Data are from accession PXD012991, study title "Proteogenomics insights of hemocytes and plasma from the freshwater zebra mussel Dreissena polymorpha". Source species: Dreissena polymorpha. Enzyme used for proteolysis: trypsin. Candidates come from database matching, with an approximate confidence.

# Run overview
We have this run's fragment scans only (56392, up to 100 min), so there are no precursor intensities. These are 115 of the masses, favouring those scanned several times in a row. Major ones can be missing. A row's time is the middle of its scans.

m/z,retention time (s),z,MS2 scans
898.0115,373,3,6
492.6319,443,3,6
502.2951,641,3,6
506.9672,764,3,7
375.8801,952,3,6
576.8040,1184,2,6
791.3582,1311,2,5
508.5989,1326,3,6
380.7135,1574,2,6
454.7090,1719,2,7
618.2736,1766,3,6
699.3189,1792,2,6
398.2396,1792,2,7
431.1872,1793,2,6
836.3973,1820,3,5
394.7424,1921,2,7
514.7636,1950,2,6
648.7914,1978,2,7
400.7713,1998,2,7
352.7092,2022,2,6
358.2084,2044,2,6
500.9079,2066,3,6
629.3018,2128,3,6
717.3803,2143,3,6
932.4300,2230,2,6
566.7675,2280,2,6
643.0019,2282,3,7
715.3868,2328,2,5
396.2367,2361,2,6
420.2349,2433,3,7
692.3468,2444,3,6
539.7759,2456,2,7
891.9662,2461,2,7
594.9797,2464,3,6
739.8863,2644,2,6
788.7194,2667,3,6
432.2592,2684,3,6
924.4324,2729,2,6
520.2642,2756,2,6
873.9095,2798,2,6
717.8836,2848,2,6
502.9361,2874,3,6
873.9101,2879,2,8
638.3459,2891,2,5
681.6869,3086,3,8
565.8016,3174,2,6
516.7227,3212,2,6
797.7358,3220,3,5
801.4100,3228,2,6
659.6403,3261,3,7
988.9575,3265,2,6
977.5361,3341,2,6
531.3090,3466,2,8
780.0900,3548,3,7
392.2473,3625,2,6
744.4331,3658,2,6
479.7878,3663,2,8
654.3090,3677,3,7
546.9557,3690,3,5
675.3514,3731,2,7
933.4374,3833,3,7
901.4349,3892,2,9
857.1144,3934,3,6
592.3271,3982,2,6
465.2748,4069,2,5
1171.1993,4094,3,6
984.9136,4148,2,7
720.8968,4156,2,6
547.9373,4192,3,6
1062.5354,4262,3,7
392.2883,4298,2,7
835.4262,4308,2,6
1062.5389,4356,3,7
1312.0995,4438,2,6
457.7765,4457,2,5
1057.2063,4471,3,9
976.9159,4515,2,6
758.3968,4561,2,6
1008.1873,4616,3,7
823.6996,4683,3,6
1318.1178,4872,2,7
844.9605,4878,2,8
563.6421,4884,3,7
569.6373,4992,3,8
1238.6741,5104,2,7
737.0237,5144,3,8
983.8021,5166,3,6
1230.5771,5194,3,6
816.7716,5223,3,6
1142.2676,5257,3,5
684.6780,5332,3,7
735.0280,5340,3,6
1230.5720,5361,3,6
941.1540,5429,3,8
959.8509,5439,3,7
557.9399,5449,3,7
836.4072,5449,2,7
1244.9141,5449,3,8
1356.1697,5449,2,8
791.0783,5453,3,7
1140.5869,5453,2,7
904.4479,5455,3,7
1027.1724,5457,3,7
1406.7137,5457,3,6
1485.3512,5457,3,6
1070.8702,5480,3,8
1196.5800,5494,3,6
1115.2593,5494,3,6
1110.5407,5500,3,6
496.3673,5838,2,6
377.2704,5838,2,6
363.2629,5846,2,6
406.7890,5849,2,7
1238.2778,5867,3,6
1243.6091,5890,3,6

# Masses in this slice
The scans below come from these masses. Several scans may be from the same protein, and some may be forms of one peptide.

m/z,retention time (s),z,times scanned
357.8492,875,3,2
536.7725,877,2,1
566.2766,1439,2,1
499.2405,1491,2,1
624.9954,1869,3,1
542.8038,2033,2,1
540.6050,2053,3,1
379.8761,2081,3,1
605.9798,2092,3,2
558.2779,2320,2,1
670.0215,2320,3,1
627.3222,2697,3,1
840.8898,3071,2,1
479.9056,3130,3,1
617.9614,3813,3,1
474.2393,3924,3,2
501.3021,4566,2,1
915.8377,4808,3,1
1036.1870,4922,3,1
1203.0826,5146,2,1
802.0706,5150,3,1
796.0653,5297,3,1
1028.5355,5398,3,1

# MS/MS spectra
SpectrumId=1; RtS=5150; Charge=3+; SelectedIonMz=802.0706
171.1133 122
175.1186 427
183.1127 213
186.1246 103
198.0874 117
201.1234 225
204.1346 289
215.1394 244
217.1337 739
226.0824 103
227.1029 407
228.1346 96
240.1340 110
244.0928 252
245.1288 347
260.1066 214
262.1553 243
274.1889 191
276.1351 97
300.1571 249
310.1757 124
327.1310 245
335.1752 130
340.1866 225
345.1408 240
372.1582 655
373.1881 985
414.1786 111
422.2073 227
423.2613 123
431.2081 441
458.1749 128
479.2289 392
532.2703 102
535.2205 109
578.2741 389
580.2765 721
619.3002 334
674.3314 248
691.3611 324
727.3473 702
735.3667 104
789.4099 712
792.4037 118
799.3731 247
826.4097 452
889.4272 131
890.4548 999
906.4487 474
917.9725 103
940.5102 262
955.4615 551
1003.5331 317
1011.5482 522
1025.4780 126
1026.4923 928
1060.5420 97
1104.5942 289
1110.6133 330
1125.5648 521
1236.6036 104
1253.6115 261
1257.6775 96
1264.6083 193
Candidate: EIM(+15.99)YFVPELC(+57.02)TLTGLSEEVR as its M+2 isotope 0.90
Protein: Piwi (DPMN_150059, A0A9D4J1P3)
Peak labels: 175.1186 y1 +R; 274.1889 y2 +V; 532.2703 y4 +EE; 619.3002 y5 +S; 789.4099 y7 +GL; 890.4548 y8 +T; 1003.5331 y9 +L; 1104.5942 y10 +T; 1264.6083 y11 +C(+57.02); 799.3731 b6; 1025.4780 b8 +PE; 372.1582 b3-H2O; 535.2205 b4-H2O; 735.3667 b6-CH4SO; 215.1394 a2; 340.1866 internal-PEL; 458.1749 internal-M(+15.99)YF

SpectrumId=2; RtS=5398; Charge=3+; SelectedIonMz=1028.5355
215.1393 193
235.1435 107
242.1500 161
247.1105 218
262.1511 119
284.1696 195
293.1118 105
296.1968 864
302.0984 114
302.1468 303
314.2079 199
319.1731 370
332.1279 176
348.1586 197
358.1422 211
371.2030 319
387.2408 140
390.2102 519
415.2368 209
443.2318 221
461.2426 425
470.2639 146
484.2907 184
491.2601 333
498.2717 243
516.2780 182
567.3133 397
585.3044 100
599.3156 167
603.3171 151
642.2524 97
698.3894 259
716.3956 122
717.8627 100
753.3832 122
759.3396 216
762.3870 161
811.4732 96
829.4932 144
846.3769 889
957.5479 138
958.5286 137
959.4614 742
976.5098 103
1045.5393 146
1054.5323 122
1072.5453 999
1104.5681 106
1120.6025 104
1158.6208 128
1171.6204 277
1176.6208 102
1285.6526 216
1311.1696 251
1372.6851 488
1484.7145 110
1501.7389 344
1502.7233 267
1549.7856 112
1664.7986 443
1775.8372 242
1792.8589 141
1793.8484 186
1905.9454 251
Candidate: LTVM(+15.99)PGFITSILQYESNVLLSC(+57.02)DISHK as its M+2 isotope 0.99
Protein: Piwi (DPMN_150059, A0A9D4J1P3)
Peak labels: 284.1696 y2 +HK; 371.2030 y3 +S; 484.2907 y4 +I; 599.3156 y5 +D; 759.3396 y6 +C(+57.02); 846.3769 y7 +S; 959.4614 y8 +L; 1072.5453 y9 +L; 1171.6204 y10 +V; 1285.6526 y11 +N; 1372.6851 y12 +S; 1501.7389 y13 +E; 1664.7986 y14 +Y; 1792.8589 y15 +Q; 1905.9454 y16 +L; 1311.1696 y23 2+; 215.1393 b2 +LT; 314.2079 b3 +V; 461.2426 b4 +M(+15.99); 762.3870 b7 +PGF; 976.5098 b9 +IT; 1176.6208 b11 +SI; 1054.5323 y9-H2O; 1775.8372 y15-NH3; 296.1968 b3-H2O; 443.2318 b4-H2O; 698.3894 b7-CH4SO; 811.4732 b8-CH4SO; 1045.5393 b10-H2O; 1158.6208 b11-H2O; 242.1500 internal-LQ; 247.1105 internal-VM(+15.99); 293.1118 internal-YE; 348.1586 internal-TVM(+15.99); 415.2368 internal-PGFI; 516.2780 internal-PGFIT; 603.3171 internal-PGFITS; 1793.8484 y15 isotope

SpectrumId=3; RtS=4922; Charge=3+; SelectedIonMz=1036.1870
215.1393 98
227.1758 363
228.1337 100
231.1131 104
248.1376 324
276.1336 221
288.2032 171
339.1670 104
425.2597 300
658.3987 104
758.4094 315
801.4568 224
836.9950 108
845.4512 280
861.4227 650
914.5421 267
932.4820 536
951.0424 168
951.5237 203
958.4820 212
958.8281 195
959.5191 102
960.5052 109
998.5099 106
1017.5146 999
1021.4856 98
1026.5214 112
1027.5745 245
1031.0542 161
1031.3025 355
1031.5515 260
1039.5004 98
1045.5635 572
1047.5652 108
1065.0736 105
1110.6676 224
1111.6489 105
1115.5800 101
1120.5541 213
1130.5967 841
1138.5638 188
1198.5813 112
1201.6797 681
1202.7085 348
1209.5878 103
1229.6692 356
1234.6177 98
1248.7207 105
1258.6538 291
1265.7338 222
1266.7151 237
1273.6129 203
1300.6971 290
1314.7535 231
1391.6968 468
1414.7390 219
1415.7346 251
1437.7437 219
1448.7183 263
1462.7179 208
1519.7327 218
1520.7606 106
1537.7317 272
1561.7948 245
Candidate: LIEAGVQSLGTDEC(+57.02)AFNAVLGVSSFDHLR as its M+1 isotope 0.85
Protein: Annexin (DPMN_157231, A0A9D4EHH8)
Peak labels: 288.2032 y2 +LR; 425.2597 y3 +H; 861.4227 y7; 960.5052 y8 +V; 1017.5146 y9 +G; 1130.5967 y10 +L; 1229.6692 y11 +V; 1300.6971 y12 +A; 1414.7390 y13 +N; 1561.7948 y14 +F; 227.1758 b2 +LI; 951.5237 b10-NH3; 228.1337 internal-AGV; 1415.7346 y13 isotope

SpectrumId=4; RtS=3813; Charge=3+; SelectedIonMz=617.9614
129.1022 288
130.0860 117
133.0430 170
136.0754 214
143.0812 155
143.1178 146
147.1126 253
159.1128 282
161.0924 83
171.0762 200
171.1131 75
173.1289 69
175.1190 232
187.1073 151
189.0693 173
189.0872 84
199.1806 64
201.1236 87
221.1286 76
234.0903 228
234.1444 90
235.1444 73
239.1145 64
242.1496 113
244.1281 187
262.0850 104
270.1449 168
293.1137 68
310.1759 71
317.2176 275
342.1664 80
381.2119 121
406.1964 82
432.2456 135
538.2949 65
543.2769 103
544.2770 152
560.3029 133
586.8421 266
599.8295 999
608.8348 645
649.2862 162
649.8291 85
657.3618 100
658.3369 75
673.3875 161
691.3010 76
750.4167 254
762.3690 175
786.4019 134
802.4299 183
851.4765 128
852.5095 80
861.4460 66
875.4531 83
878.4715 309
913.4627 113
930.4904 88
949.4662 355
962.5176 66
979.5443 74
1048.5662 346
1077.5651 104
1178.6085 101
Candidate: C(+57.02)TFQHTFQELQDGLK 0.99
Protein: Piwi (DPMN_150059, A0A9D4J1P3)
Peak labels: 147.1126 y1 +K; 317.2176 y3 +GL; 159.1128 y3 2+; 432.2456 y4 +D; 560.3029 y5 +Q; 673.3875 y6 +L; 802.4299 y7 +E; 930.4904 y8 +Q; 1077.5651 y9 +F; 1178.6085 y10 +T; 658.3369 y11 2+ +H; 262.0850 b2 +C(+57.02)T; 129.1022 y1-H2O; 130.0860 y1-NH3; 543.2769 y5-NH3; 913.4627 y8-NH3; 649.8291 y11-NH3 2+; 133.0430 a1; 234.0903 a2
Another precursor seems to contribute: STVYEIYFSK, 2+, precursor 618.81. Ions: 189.0872 b2; 234.1444 y2; 381.2119 y3; 544.2770 y4; 657.3618 y5; 786.4019 y6; 949.4662 y7

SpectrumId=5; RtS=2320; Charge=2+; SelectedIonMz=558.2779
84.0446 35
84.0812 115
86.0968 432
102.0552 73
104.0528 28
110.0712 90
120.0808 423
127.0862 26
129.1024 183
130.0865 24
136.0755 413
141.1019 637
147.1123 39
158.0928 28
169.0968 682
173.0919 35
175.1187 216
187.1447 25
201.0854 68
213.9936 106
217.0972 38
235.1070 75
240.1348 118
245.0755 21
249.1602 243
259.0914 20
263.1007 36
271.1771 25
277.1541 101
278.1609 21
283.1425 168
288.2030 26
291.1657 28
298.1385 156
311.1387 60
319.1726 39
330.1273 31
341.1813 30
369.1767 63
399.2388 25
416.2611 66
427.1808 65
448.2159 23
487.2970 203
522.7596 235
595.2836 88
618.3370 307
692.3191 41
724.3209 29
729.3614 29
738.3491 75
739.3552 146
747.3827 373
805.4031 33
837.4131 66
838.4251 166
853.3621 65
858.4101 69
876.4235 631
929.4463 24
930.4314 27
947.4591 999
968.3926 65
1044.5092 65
Candidate: APAEEMAQLR 0.99
Protein: Piwi (DPMN_150059, A0A9D4J1P3)
Peak labels: 175.1187 y1 +R; 288.2030 y2 +L; 416.2611 y3 +Q; 487.2970 y4 +A; 618.3370 y5 +M; 747.3827 y6 +E; 876.4235 y7 +E; 947.4591 y8 +A; 1044.5092 y9 +P; 522.7596 y9 2+; 169.0968 b2 +AP; 240.1348 b3 +A; 369.1767 b4 +E; 158.0928 y1-NH3; 271.1771 y2-NH3; 399.2388 y3-NH3; 858.4101 y7-H2O; 929.4463 y8-H2O; 930.4314 y8-NH3; 141.1019 a2; 341.1813 a4; 173.0919 internal-AE-CO; 201.0854 internal-AE; 259.0914 internal-EE; 298.1385 internal-PAE; 330.1273 internal-AEE; 427.1808 internal-PAEE; 84.0446 immonium E-H2O; 86.0968 immonium L/I; 102.0552 immonium E; 104.0528 immonium M

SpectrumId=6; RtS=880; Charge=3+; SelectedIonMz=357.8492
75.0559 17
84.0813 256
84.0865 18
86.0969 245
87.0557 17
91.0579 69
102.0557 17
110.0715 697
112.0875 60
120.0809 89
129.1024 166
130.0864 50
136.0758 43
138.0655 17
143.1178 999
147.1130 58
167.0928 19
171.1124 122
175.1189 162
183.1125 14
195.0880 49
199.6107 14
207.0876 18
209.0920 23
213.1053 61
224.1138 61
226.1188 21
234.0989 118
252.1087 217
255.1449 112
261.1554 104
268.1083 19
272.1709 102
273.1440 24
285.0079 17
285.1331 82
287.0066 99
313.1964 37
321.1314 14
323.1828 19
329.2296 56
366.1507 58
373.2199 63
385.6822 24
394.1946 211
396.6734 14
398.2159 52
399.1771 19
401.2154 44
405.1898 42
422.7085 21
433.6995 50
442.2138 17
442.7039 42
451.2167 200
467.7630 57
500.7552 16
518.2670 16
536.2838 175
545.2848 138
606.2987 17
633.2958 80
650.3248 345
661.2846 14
Candidate: AVGGHNYTPR 0.99
Protein: Piwi (DPMN_150059, A0A9D4J1P3)
Peak labels: 175.1189 y1 +R; 272.1709 y2 +P; 373.2199 y3 +T; 536.2838 y4 +Y; 650.3248 y5 +N; 394.1946 y6 2+ +H; 422.7085 y7 2+ +G; 451.2167 y8 2+ +G; 500.7552 y9 2+ +V; 171.1124 b2 +AV; 255.1449 y2-NH3; 518.2670 y4-H2O; 633.2958 y5-NH3; 385.6822 y6-NH3 2+; 442.2138 y8-H2O 2+; 442.7039 y8-NH3 2+; 143.1178 a2; 167.0928 internal-GH-CO; 195.0880 internal-GH; 224.1138 internal-HN-CO; 252.1087 internal-HN; 366.1507 internal-GGHN; 87.0557 immonium N; 110.0715 immonium H; 112.0875 immonium R-NH3; 136.0758 immonium Y

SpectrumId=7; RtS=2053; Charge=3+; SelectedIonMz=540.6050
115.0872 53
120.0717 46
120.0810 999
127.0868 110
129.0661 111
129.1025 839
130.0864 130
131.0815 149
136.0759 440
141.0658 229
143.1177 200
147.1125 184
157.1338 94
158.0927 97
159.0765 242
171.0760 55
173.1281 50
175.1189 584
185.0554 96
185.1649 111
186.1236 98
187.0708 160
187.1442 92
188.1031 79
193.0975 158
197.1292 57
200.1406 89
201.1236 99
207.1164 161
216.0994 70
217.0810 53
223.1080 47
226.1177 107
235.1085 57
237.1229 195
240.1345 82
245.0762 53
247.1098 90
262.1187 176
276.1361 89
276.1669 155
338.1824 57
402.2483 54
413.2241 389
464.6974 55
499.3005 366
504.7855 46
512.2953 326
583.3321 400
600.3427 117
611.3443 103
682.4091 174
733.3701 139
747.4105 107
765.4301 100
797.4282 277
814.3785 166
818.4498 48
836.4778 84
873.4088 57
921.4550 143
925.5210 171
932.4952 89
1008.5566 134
Candidate: ADFNVM(+15.99)KDVAVHTR as its M+1 isotope 0.98
Protein: Piwi (DPMN_150059, A0A9D4J1P3)
Peak labels: 175.1189 y1 +R; 276.1669 y2 +T; 413.2241 y3 +H; 207.1164 y3 2+; 512.2953 y4 +V; 583.3321 y5 +A; 797.4282 y7 +DV; 925.5210 y8 +K; 187.0708 b2 +AD; 158.0927 y1-NH3; 1008.5566 y9-CH4SO; 873.4088 b8-CH4SO; 159.0765 a2; 338.1824 internal-VHT; 120.0810 immonium F

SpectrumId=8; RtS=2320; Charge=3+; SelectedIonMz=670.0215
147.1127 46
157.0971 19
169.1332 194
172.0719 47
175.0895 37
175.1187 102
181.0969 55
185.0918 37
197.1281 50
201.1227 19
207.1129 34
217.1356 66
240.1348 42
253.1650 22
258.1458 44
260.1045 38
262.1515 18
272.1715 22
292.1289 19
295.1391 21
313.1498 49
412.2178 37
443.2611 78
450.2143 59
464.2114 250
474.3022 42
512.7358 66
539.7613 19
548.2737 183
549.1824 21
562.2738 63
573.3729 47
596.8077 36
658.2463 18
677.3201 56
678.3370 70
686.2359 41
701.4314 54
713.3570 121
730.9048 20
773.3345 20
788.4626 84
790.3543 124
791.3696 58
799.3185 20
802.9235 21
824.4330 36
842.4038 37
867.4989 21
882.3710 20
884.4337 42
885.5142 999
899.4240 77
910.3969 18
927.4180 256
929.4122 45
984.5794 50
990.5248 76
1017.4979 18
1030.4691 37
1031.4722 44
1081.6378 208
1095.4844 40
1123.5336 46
Candidate: KLC(+57.02)C(+57.02)VEHPVPSQVIVSR 0.99
Protein: Piwi (DPMN_150059, A0A9D4J1P3)
Peak labels: 175.1187 y1 +R; 262.1515 y2 +S; 474.3022 y4 +IV; 573.3729 y5 +V; 701.4314 y6 +Q; 788.4626 y7 +S; 885.5142 y8 +P; 443.2611 y8 2+; 984.5794 y9 +V; 1081.6378 y10 +P; 790.3543 b6; 927.4180 b7 +H; 464.2114 b7 2+; 512.7358 b8 2+ +P; 1123.5336 b9 +V; 562.2738 b9 2+; 867.4989 y8-H2O; 773.3345 b6-NH3; 910.3969 b7-NH3; 899.4240 a7; 157.0971 internal-PS-CO; 169.1332 internal-PV-CO; 185.0918 internal-PS; 197.1281 internal-PV; 260.1045 internal-C(+57.02)V; 295.1391 internal-PSQ-H2O; 313.1498 internal-PSQ; 412.2178 internal-VPSQ; 549.1824 internal-C(+57.02)C(+57.02)VE

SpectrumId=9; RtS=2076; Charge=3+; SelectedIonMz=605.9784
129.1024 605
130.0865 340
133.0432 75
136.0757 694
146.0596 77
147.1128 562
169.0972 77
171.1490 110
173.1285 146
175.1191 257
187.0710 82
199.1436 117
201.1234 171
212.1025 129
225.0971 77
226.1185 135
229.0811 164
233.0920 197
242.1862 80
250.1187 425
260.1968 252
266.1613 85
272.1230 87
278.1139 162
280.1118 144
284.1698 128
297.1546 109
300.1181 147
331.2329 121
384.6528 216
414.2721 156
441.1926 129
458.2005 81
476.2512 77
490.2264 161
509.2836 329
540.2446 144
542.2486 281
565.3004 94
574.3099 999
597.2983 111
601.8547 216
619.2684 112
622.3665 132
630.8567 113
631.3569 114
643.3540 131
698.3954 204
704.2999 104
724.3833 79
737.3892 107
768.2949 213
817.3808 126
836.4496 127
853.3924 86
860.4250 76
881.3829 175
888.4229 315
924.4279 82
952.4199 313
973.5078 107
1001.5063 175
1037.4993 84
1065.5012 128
Candidate: NYYNPAQKVDIPQHK as its M+1 isotope 0.98
Protein: Piwi (DPMN_150059, A0A9D4J1P3)
Peak labels: 147.1128 y1 +K; 284.1698 y2 +H; 509.2836 y4 +PQ; 622.3665 y5 +I; 737.3892 y6 +D; 836.4496 y7 +V; 630.8567 y11 2+; 278.1139 b2 +NY; 129.1024 y1-H2O; 130.0865 y1-NH3; 266.1613 y2-H2O; 250.1187 a2; 297.1546 internal-PAQ; 136.0757 immonium Y; 631.3569 y11 2+ isotope

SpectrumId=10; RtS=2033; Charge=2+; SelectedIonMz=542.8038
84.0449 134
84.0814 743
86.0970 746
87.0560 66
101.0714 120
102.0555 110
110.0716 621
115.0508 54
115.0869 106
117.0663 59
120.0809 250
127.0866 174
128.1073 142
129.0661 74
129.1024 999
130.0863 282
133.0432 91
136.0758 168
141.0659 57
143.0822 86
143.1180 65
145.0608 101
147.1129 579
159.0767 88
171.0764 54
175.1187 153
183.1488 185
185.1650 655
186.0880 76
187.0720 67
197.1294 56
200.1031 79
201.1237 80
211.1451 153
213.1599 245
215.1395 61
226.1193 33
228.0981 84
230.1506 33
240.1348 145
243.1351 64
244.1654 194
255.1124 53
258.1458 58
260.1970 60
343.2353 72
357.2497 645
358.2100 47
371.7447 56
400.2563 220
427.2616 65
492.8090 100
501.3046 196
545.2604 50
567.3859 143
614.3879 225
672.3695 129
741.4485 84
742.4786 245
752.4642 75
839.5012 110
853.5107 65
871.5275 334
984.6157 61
Candidate: SGTSGQPIPLK 0.99
Protein: Piwi (DPMN_150059, A0A9D4J1P3)
Peak labels: 147.1129 y1 +K; 260.1970 y2 +L; 357.2497 y3 +P; 567.3859 y5 +PI; 752.4642 y7 +GQ; 839.5012 y8 +S; 145.0608 b2 +SG; 129.1024 y1-H2O; 130.0863 y1-NH3; 228.0981 b3-H2O; 117.0663 a2; 84.0449 immonium Q-NH3; 84.0814 immonium K-NH3; 86.0970 immonium L/I; 101.0714 immonium Q

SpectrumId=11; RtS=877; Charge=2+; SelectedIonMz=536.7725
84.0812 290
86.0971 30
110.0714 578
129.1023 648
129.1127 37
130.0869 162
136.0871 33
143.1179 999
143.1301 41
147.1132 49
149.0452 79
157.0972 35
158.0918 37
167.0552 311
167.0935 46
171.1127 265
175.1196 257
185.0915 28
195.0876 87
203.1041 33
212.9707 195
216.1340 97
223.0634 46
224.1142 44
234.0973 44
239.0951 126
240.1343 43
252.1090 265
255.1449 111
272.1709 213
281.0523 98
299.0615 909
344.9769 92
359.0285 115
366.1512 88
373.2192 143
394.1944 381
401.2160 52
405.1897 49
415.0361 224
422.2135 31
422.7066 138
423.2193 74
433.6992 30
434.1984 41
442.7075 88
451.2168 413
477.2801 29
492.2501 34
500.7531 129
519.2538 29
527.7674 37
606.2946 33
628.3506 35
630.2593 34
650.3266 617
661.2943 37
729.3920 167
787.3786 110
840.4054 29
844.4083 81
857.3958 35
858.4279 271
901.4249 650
Candidate: AVGGHNYTPR as its M+1 isotope 0.99
Protein: Piwi (DPMN_150059, A0A9D4J1P3)
Peak labels: 175.1196 y1 +R; 272.1709 y2 +P; 373.2192 y3 +T; 650.3266 y5 +NY; 787.3786 y6 +H; 394.1944 y6 2+; 844.4083 y7 +G; 422.7066 y7 2+; 901.4249 y8 +G; 451.2168 y8 2+; 500.7531 y9 2+ +V; 171.1127 b2 +AV; 422.2135 b5 +GGH; 158.0918 y1-NH3; 255.1449 y2-NH3; 519.2538 y4-NH3; 442.7075 y8-NH3 2+; 143.1179 a2; 129.1023 internal-VG-CO; 157.0972 internal-VG; 167.0935 internal-GH-CO; 195.0876 internal-GH; 224.1142 internal-HN-CO; 252.1090 internal-HN; 366.1512 internal-GGHN; 110.0714 immonium H; 129.1127 immonium R

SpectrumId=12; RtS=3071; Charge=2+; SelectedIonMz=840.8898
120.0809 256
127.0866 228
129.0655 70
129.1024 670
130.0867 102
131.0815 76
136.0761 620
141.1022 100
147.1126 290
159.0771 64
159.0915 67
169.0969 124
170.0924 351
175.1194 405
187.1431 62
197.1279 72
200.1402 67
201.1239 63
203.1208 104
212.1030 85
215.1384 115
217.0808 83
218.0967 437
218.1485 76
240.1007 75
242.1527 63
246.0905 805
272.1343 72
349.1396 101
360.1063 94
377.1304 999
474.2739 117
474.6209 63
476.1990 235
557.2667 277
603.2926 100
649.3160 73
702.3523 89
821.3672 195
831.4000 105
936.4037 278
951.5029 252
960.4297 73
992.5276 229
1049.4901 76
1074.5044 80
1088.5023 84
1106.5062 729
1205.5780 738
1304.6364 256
Candidate: NMMVVGIDTYHDSAK 0.99
Protein: Piwi (DPMN_150059, A0A9D4J1P3)
Peak labels: 147.1126 y1 +K; 218.1485 y2 +A; 557.2667 y5 +HDS; 936.4037 y8 +DTY; 1049.4901 y9 +I; 1106.5062 y10 +G; 1205.5780 y11 +V; 603.2926 y11 2+; 1304.6364 y12 +V; 246.0905 b2 +NM; 377.1304 b3 +M; 476.1990 b4 +V; 129.1024 y1-H2O; 130.0867 y1-NH3; 200.1402 y2-H2O; 201.1239 y2-NH3; 1088.5023 y10-H2O; 360.1063 b3-NH3; 218.0967 a2; 349.1396 a3; 131.0815 internal-SA-CO; 159.0771 internal-SA; 217.0808 internal-DT; 136.0761 immonium Y

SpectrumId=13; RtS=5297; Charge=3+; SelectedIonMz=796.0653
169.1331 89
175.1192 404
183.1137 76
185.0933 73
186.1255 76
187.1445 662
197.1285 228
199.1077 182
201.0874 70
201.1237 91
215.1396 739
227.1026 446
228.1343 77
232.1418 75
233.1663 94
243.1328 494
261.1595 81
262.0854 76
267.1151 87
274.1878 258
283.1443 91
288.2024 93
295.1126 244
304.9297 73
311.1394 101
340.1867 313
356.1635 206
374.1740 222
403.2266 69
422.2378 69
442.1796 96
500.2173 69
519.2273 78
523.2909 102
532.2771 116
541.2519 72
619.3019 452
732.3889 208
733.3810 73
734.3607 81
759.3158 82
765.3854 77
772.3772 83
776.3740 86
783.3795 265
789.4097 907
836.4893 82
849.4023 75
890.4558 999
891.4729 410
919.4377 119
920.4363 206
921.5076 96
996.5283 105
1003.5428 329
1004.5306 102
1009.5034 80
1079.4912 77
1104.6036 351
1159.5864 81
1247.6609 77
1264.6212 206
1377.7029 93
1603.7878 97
Candidate: EIMYFVPELC(+57.02)TLTGLSEEVR 0.90
Protein: Piwi (DPMN_150059, A0A9D4J1P3)
Peak labels: 175.1192 y1 +R; 274.1878 y2 +V; 403.2266 y3 +E; 532.2771 y4 +E; 619.3019 y5 +S; 732.3889 y6 +L; 789.4097 y7 +G; 890.4558 y8 +T; 1003.5428 y9 +L; 1104.6036 y10 +T; 1264.6212 y11 +C(+57.02); 1377.7029 y12 +L; 1603.7878 y14 +PE; 243.1328 b2 +EI; 374.1740 b3 +M; 783.3795 b6 +YFV; 772.3772 y7-NH3; 356.1635 b3-H2O; 519.2273 b4-H2O; 215.1396 a2; 169.1331 internal-VP-CO; 183.1137 internal-LS-H2O; 197.1285 internal-VP; 199.1077 internal-PE-CO; 201.1237 internal-LS; 227.1026 internal-PE; 262.0854 internal-C(+57.02)T; 267.1151 internal-MY-CO; 283.1443 internal-YF-CO; 295.1126 internal-MY; 311.1394 internal-YF; 340.1867 internal-PEL; 442.1796 internal-MYF; 500.2173 internal-PELC(+57.02); 541.2519 internal-MYFV
Another precursor seems to contribute: IFETLC(+57.02)GYAGLYC(+57.02)TVLTGFAK, 3+, precursor 795.40. Ions: 261.1595 b2; 422.2378 y4; 523.2909 y5; 836.4893 y8; 1159.5864 y10

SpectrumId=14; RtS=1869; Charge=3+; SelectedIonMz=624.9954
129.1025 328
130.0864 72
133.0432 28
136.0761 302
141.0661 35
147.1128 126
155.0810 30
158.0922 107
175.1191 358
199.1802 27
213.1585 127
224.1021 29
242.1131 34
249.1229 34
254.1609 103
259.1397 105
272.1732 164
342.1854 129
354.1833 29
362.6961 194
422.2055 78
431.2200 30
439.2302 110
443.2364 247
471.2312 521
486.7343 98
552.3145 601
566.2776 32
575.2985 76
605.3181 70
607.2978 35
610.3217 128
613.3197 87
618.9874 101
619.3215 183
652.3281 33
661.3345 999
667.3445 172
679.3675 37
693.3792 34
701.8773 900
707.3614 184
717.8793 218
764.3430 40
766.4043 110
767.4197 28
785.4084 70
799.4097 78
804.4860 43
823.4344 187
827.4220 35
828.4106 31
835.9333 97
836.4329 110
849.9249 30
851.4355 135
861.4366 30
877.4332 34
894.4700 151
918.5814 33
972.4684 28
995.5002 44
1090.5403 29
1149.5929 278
Candidate: GGAREPRPGTAGVDIYTR 0.99
Protein: Piwi (DPMN_150059, A0A9D4J1P3)
Peak labels: 175.1191 y1 +R; 439.2302 y3 +YT; 552.3145 y4 +I; 667.3445 y5 +D; 766.4043 y6 +V; 823.4344 y7 +G; 894.4700 y8 +A; 1149.5929 y11 +PGT; 575.2985 y11 2+; 701.8773 y13 2+ +PR; 342.1854 b4; 471.2312 b5 +E; 362.6961 b7 2+ +PR; 661.3345 b14 2+; 717.8793 b15 2+ +I; 799.4097 b16 2+ +Y; 849.9249 b17 2+ +T; 259.1397 y2-NH3; 422.2055 y3-NH3; 877.4332 y8-NH3; 835.9333 y15-NH3 2+; 707.3614 b7-NH3; 354.1833 b7-NH3 2+; 861.4366 b9-NH3; 431.2200 b9-NH3 2+; 1090.5403 b12-NH3; 652.3281 b14-H2O 2+; 158.0922 a3; 443.2364 a5; 618.9874 prec-H2O 3+; 619.3215 prec-NH3 3+; 155.0810 internal-PG; 254.1609 internal-PR; 136.0761 immonium Y; 836.4329 y15-NH3 2+ isotope

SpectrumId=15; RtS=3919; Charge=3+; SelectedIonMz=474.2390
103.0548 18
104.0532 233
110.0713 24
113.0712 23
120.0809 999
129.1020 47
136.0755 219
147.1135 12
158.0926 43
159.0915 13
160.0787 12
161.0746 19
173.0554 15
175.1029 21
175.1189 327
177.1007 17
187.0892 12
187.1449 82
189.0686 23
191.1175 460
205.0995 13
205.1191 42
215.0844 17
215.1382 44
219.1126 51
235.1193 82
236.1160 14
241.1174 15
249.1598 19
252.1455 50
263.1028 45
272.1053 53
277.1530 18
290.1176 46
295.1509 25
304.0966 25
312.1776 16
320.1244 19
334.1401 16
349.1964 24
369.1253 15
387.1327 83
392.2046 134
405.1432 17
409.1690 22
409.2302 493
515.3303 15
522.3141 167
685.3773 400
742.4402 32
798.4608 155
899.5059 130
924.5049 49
Candidate: AFDGMTLYLPHR 0.99
Protein: Piwi (DPMN_150059, A0A9D4J1P3)
Peak labels: 175.1189 y1 +R; 312.1776 y2 +H; 409.2302 y3 +P; 205.1191 y3 2+; 522.3141 y4 +L; 685.3773 y5 +Y; 798.4608 y6 +L; 899.5059 y7 +T; 219.1126 b2 +AF; 334.1401 b3 +D; 158.0926 y1-NH3; 295.1509 y2-NH3; 392.2046 y3-NH3; 191.1175 a2; 161.0746 internal-GM-CO; 173.0554 internal-DG; 187.1449 internal-TL-CO; 189.0686 internal-GM; 215.1382 internal-TL; 235.1193 internal-PH; 249.1598 internal-LY-CO; 263.1028 internal-FD; 272.1053 internal-GMT-H2O; 277.1530 internal-LY; 290.1176 internal-GMT; 304.0966 internal-DGM; 320.1244 internal-FDG; 405.1432 internal-DGMT; 104.0532 immonium M; 110.0713 immonium H; 120.0809 immonium F; 136.0755 immonium Y

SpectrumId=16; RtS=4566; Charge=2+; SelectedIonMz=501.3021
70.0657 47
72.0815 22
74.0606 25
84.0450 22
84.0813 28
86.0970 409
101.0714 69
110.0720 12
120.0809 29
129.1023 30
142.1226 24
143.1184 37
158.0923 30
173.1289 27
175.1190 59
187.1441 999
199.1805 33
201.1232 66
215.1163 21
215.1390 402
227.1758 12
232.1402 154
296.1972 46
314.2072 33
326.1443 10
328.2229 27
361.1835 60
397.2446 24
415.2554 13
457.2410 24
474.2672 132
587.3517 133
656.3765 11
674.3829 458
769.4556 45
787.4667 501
Candidate: TLLSLIEGR 0.99
Protein: Annexin (DPMN_157231, A0A9D4EHH8)
Peak labels: 175.1190 y1 +R; 232.1402 y2 +G; 361.1835 y3 +E; 474.2672 y4 +I; 587.3517 y5 +L; 674.3829 y6 +S; 787.4667 y7 +L; 215.1390 b2 +TL; 328.2229 b3 +L; 415.2554 b4 +S; 158.0923 y1-NH3; 215.1163 y2-NH3; 457.2410 y4-NH3; 656.3765 y6-H2O; 769.4556 y7-H2O; 397.2446 b4-H2O; 74.0606 a1; 187.1441 a2; 173.1289 internal-LS-CO; 199.1805 internal-LL-CO; 201.1232 internal-LS; 227.1758 internal-LL; 296.1972 internal-LLS-H2O; 314.2072 internal-LLS; 84.0450 immonium E-H2O; 86.0970 immonium L/I

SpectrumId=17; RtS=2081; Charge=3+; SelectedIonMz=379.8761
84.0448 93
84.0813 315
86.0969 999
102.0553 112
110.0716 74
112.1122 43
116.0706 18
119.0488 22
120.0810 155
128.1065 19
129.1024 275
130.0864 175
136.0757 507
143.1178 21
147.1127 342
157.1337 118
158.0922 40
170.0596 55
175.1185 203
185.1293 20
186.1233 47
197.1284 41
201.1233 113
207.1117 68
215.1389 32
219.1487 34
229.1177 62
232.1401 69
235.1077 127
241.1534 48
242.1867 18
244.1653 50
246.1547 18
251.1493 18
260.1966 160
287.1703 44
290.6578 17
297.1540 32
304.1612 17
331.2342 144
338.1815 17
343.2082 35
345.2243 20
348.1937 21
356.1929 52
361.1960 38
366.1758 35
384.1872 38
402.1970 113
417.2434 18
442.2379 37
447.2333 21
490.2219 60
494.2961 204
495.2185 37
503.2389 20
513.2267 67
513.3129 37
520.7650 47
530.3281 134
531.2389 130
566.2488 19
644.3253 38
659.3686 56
Candidate: EK(+43.01)TLTDFIK 0.50; or (+43.01)-EKTLTDFIK 0.15; or DKSEALSFIK 0.15
Protein: Piwi (DPMN_150059, A0A9D4J1P3), if the peptide is right
Peak labels, assuming the first: 147.1127 y1 +K; 260.1966 y2 +I; 402.1970 b3 +EK(+43.01)T; 366.1758 b6 2+ +LTD; 129.1024 y1-H2O; 130.0864 y1-NH3; 242.1867 y2-H2O; 384.1872 b3-H2O; 102.0553 a1; 84.0448 immonium E-H2O; 84.0813 immonium K-NH3; 86.0969 immonium L/I; 120.0810 immonium F

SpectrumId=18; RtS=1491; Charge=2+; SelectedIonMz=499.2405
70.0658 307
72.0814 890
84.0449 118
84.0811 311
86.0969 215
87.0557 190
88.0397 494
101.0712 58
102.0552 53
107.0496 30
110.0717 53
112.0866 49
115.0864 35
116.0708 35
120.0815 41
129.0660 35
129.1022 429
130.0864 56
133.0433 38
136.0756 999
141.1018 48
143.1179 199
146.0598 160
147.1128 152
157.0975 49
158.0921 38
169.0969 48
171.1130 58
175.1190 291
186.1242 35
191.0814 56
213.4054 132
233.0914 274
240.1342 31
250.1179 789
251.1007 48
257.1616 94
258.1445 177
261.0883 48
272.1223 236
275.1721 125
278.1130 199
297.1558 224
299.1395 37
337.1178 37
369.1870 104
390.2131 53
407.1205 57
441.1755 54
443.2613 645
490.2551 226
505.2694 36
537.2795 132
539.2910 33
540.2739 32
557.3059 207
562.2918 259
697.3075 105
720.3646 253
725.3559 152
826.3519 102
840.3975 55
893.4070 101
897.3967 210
Candidate: NYYNPAQK 0.99
Protein: Piwi (DPMN_150059, A0A9D4J1P3)
Peak labels: 147.1128 y1 +K; 275.1721 y2 +Q; 443.2613 y4 +PA; 557.3059 y5 +N; 720.3646 y6 +Y; 278.1130 b2 +NY; 441.1755 b3 +Y; 129.1022 y1-H2O; 130.0864 y1-NH3; 257.1616 y2-H2O; 258.1445 y2-NH3; 540.2739 y5-NH3; 261.0883 b2-NH3; 87.0557 a1; 250.1179 a2; 297.1558 internal-PAQ; 70.0658 immonium P; 84.0449 immonium Q-NH3; 84.0811 immonium K-NH3; 101.0712 immonium Q; 136.0756 immonium Y

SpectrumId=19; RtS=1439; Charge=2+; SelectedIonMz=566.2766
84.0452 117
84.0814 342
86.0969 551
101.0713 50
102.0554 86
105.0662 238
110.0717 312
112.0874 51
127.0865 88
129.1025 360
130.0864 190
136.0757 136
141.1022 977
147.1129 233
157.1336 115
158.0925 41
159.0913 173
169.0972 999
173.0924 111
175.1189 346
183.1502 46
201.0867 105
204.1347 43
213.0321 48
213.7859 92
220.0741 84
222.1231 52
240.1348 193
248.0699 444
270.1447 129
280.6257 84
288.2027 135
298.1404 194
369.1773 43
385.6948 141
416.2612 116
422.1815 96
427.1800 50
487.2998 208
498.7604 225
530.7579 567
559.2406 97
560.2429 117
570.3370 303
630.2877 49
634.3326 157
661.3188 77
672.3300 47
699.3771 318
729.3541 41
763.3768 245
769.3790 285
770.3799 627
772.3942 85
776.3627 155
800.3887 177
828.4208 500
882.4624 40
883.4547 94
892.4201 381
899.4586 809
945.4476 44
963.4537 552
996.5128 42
Compared with scan 5, this peptide measures about 16.00 Da heavier. Shared peaks include that scan's b2, b3, b4, y1, y2, y3 and y4. Moved by the same mass, divided by the ion's charge: that scan's y5 to 634.3326, y6 to 763.3768, y7 to 892.4201, y8 to 963.4537, y9 2+ to 530.7579.
Candidate: APAEEM(+15.99)AQLR 0.99
Protein: Piwi (DPMN_150059, A0A9D4J1P3)
Peak labels: 175.1189 y1 +R; 288.2027 y2 +L; 416.2612 y3 +Q; 487.2998 y4 +A; 634.3326 y5 +M(+15.99); 763.3768 y6 +E; 892.4201 y7 +E; 963.4537 y8 +A; 530.7579 y9 2+ +P; 169.0972 b2 +AP; 240.1348 b3 +A; 369.1773 b4 +E; 158.0925 y1-NH3; 570.3370 y5-CH4SO; 699.3771 y6-CH4SO; 828.4208 y7-CH4SO; 899.4586 y8-CH4SO; 945.4476 y8-H2O; 996.5128 y9-CH4SO; 498.7604 y9-CH4SO 2+; 222.1231 b3-H2O; 141.1022 a2; 173.0924 internal-AE-CO; 201.0867 internal-AE; 298.1404 internal-PAE; 427.1800 internal-PAEE; 84.0452 immonium E-H2O; 86.0969 immonium L/I; 101.0713 immonium Q; 102.0554 immonium E; 112.0874 immonium R-NH3
Another precursor seems to contribute: SC(+57.02)LPLHSC(+57.02)R, 2+, precursor 565.27. Ions: 248.0699 b2; 422.1815 y3; 559.2406 y4; 769.3790 y6; 882.4624 y7

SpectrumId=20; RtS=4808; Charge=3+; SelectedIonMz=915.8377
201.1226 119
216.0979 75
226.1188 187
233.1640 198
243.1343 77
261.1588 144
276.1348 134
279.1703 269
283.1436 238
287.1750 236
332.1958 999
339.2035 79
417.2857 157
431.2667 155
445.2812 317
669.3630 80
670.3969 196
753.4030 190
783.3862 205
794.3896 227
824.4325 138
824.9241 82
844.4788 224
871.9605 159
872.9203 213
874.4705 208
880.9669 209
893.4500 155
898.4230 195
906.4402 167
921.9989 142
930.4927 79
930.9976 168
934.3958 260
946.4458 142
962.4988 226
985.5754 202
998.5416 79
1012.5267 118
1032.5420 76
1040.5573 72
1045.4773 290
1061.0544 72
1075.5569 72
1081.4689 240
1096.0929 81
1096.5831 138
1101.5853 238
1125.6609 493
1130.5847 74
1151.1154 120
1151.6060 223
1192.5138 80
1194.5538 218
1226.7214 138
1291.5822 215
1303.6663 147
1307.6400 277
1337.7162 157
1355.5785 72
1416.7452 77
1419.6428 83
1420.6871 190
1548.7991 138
Candidate: LAFLVGQSIHRDPAIELSDKLYFL 0.90
Protein: Piwi (DPMN_150059, A0A9D4J1P3)
Peak labels: 279.1703 y2 +FL; 998.5416 y8; 1101.5853 y19 2+; 1151.1154 y20 2+ +V; 332.1958 b3 +LAF; 445.2812 b4 +L; 1337.7162 b12; 669.3630 b12 2+; 753.4030 b14 2+ +PA; 874.4705 b16 2+ +IE; 1096.0929 b20 2+; 261.1588 y2-H2O; 921.9989 b17-H2O 2+; 417.2857 a4; 431.2667 internal-AFLV

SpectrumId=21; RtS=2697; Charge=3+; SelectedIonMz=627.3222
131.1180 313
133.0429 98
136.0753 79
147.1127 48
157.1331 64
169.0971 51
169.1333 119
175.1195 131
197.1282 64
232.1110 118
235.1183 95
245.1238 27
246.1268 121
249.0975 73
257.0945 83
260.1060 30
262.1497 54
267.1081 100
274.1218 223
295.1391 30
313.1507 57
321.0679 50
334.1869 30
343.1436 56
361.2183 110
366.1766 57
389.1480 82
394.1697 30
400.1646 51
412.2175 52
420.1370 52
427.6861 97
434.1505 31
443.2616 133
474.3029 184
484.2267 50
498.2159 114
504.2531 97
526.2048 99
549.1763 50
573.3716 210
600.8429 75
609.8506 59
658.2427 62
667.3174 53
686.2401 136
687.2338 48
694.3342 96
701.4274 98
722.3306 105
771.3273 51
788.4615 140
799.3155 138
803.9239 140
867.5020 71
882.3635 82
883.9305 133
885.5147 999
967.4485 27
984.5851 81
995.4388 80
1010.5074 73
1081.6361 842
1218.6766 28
Relative to scan 8, the neutral mass is about 128.10 Da lighter. Shared peaks include that scan's y4, y5, y6, y7, y8, y8 2+, y9 and y10. Moved by the same mass, divided by the ion's charge: scan 8's b7 to 799.3155 (b6 here), b7 2+ to 400.1646 (b6 2+ here), b9 to 995.4388 (b8 here), b9 2+ to 498.2159 (b8 2+ here).
Candidate: LC(+57.02)C(+57.02)VEHPVPSQVIVSR 0.99
Protein: Piwi (DPMN_150059, A0A9D4J1P3)
Peak labels: 175.1195 y1 +R; 262.1497 y2 +S; 361.2183 y3 +V; 474.3029 y4 +I; 573.3716 y5 +V; 701.4274 y6 +Q; 788.4615 y7 +S; 885.5147 y8 +P; 443.2616 y8 2+; 984.5851 y9 +V; 1081.6361 y10 +P; 1218.6766 y11 +H; 609.8506 y11 2+; 803.9239 y14 2+ +C(+57.02)VE; 883.9305 y15 2+ +C(+57.02); 274.1218 b2 +LC(+57.02); 434.1505 b3 +C(+57.02); 799.3155 b6 +VEH; 400.1646 b6 2+; 995.4388 b8 +PV; 498.2159 b8 2+; 245.1238 y2-NH3; 867.5020 y8-H2O; 600.8429 y11-H2O 2+; 246.1268 a2; 771.3273 a6; 967.4485 a8; 169.1333 internal-PV-CO; 197.1282 internal-PV; 232.1110 internal-C(+57.02)V-CO; 235.1183 internal-HP; 249.0975 internal-EH-H2O; 260.1060 internal-C(+57.02)V; 267.1081 internal-EH; 295.1391 internal-PSQ-H2O; 313.1507 internal-PSQ; 321.0679 internal-C(+57.02)C(+57.02); 334.1869 internal-HPV; 366.1766 internal-VEH; 389.1480 internal-C(+57.02)VE; 412.2175 internal-VPSQ; 420.1370 internal-C(+57.02)C(+57.02)V; 526.2048 internal-C(+57.02)VEH; 549.1763 internal-C(+57.02)C(+57.02)VE; 133.0429 immonium C(cam)

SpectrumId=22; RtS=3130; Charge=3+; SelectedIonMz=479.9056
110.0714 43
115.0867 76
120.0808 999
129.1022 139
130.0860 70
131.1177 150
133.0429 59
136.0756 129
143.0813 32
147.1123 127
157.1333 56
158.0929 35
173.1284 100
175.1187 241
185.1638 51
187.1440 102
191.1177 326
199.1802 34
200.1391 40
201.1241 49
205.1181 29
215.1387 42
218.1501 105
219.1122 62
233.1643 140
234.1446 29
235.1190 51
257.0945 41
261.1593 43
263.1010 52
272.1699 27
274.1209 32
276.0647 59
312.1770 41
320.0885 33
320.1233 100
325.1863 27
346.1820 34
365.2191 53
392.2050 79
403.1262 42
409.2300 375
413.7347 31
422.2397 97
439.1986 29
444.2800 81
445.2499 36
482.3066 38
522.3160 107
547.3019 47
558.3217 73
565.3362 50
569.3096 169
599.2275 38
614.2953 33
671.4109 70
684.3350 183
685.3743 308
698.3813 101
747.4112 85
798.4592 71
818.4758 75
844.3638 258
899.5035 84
Candidate: AFDGM(+15.99)TLYLPHR as its M+1 isotope 0.99
Protein: Piwi (DPMN_150059, A0A9D4J1P3)
Peak labels: 175.1187 y1 +R; 312.1770 y2 +H; 409.2300 y3 +P; 205.1181 y3 2+; 522.3160 y4 +L; 685.3743 y5 +Y; 798.4592 y6 +L; 899.5035 y7 +T; 219.1122 b2 +AF; 158.0929 y1-NH3; 392.2050 y3-NH3; 191.1177 a2; 187.1440 internal-TL-CO; 215.1387 internal-TL; 235.1190 internal-PH; 263.1010 internal-FD; 320.0885 internal-DGM(+15.99); 320.1233 internal-FDG; 110.0714 immonium H; 120.0808 immonium F; 136.0756 immonium Y

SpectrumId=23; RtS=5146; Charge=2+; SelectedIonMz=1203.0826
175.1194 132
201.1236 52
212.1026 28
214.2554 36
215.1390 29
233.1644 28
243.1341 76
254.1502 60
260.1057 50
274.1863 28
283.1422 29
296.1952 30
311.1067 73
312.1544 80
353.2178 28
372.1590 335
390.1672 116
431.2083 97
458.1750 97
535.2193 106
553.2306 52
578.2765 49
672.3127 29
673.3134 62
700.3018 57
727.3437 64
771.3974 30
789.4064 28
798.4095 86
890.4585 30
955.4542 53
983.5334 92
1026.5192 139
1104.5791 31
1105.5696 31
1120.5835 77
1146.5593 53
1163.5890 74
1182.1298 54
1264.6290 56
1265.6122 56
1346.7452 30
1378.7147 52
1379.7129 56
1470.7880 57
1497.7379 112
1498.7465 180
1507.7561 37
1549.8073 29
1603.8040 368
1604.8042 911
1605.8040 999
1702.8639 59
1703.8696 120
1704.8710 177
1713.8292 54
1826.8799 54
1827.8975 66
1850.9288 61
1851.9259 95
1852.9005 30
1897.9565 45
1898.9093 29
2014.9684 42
Candidate: EIM(+15.99)YFVPELC(+57.02)TLTGLSEEVR as its M+3 isotope 0.99
Protein: Piwi (DPMN_150059, A0A9D4J1P3)
Peak labels: 175.1194 y1 +R; 274.1863 y2 +V; 789.4064 y7; 890.4585 y8 +T; 1104.5791 y10 +TL; 1264.6290 y11 +C(+57.02); 1603.8040 y14 +PEL; 1702.8639 y15 +V; 243.1341 b2 +EI; 390.1672 b3 +M(+15.99); 553.2306 b4 +Y; 700.3018 b5 +F; 771.3974 y7-H2O; 372.1590 b3-H2O; 535.2193 b4-H2O; 1852.9005 b16-H2O; 215.1390 a2; 458.1750 internal-M(+15.99)YF; 1604.8042 y14 isotope; 1605.8040 y14 2nd isotope; 1703.8696 y15 isotope; 1704.8710 y15 2nd isotope

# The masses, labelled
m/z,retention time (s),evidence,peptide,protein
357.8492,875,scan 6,AVGGHNYTPR,Piwi (A0A9D4J1P3)
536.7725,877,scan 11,AVGGHNYTPR as its M+1 isotope,Piwi (A0A9D4J1P3)
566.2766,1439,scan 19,APAEEM(+15.99)AQLR,Piwi (A0A9D4J1P3)
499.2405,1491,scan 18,NYYNPAQK,Piwi (A0A9D4J1P3)
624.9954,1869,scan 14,GGAREPRPGTAGVDIYTR,Piwi (A0A9D4J1P3)
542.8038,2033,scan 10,SGTSGQPIPLK,Piwi (A0A9D4J1P3)
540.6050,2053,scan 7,ADFNVM(+15.99)KDVAVHTR as its M+1 isotope,Piwi (A0A9D4J1P3)
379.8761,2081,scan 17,EK(+43.01)TLTDFIK (uncertain),"Piwi (A0A9D4J1P3), if the peptide is right"
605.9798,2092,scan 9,NYYNPAQKVDIPQHK as its M+1 isotope,Piwi (A0A9D4J1P3)
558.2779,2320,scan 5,APAEEMAQLR,Piwi (A0A9D4J1P3)
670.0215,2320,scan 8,KLC(+57.02)C(+57.02)VEHPVPSQVIVSR,Piwi (A0A9D4J1P3)
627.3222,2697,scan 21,LC(+57.02)C(+57.02)VEHPVPSQVIVSR,Piwi (A0A9D4J1P3)
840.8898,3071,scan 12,NMMVVGIDTYHDSAK,Piwi (A0A9D4J1P3)
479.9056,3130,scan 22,AFDGM(+15.99)TLYLPHR as its M+1 isotope,Piwi (A0A9D4J1P3)
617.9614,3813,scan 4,C(+57.02)TFQHTFQELQDGLK,Piwi (A0A9D4J1P3)
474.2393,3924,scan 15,AFDGMTLYLPHR,Piwi (A0A9D4J1P3)
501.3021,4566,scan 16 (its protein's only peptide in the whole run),TLLSLIEGR,Annexin (A0A9D4EHH8) (rests on one peptide)
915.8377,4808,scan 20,LAFLVGQSIHRDPAIELSDKLYFL,Piwi (A0A9D4J1P3)
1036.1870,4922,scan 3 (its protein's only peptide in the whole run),LIEAGVQSLGTDEC(+57.02)AFNAVLGVSSFDHLR as its M+1 isotope,Annexin (A0A9D4EHH8) (rests on one peptide)
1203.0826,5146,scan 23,EIM(+15.99)YFVPELC(+57.02)TLTGLSEEVR as its M+3 isotope,Piwi (A0A9D4J1P3)
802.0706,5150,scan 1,EIM(+15.99)YFVPELC(+57.02)TLTGLSEEVR as its M+2 isotope,Piwi (A0A9D4J1P3)
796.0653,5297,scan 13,EIMYFVPELC(+57.02)TLTGLSEEVR,Piwi (A0A9D4J1P3)
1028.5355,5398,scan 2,LTVM(+15.99)PGFITSILQYESNVLLSC(+57.02)DISHK as its M+2 isotope,Piwi (A0A9D4J1P3)

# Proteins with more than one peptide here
- Scans 1, 2, 4, 5, 6, 7, 8, 9, 10, 11, 12, 13, 14, 15, 18, 19, 20, 21, 22 and 23: 15 peptides of Piwi (DPMN_150059, A0A9D4J1P3). These scans cover residues 82-109, 172-182, 229-240, 299-340, 444-477, 640-656, 692-706, 729-743, 793-802 and 906-929 of its 929 residues. Scan 17 may belong here too.
- Scans 3 and 16: 2 peptides of Annexin (DPMN_157231, A0A9D4EHH8). These scans cover residues 176-204 and 310-318 of its 324 residues.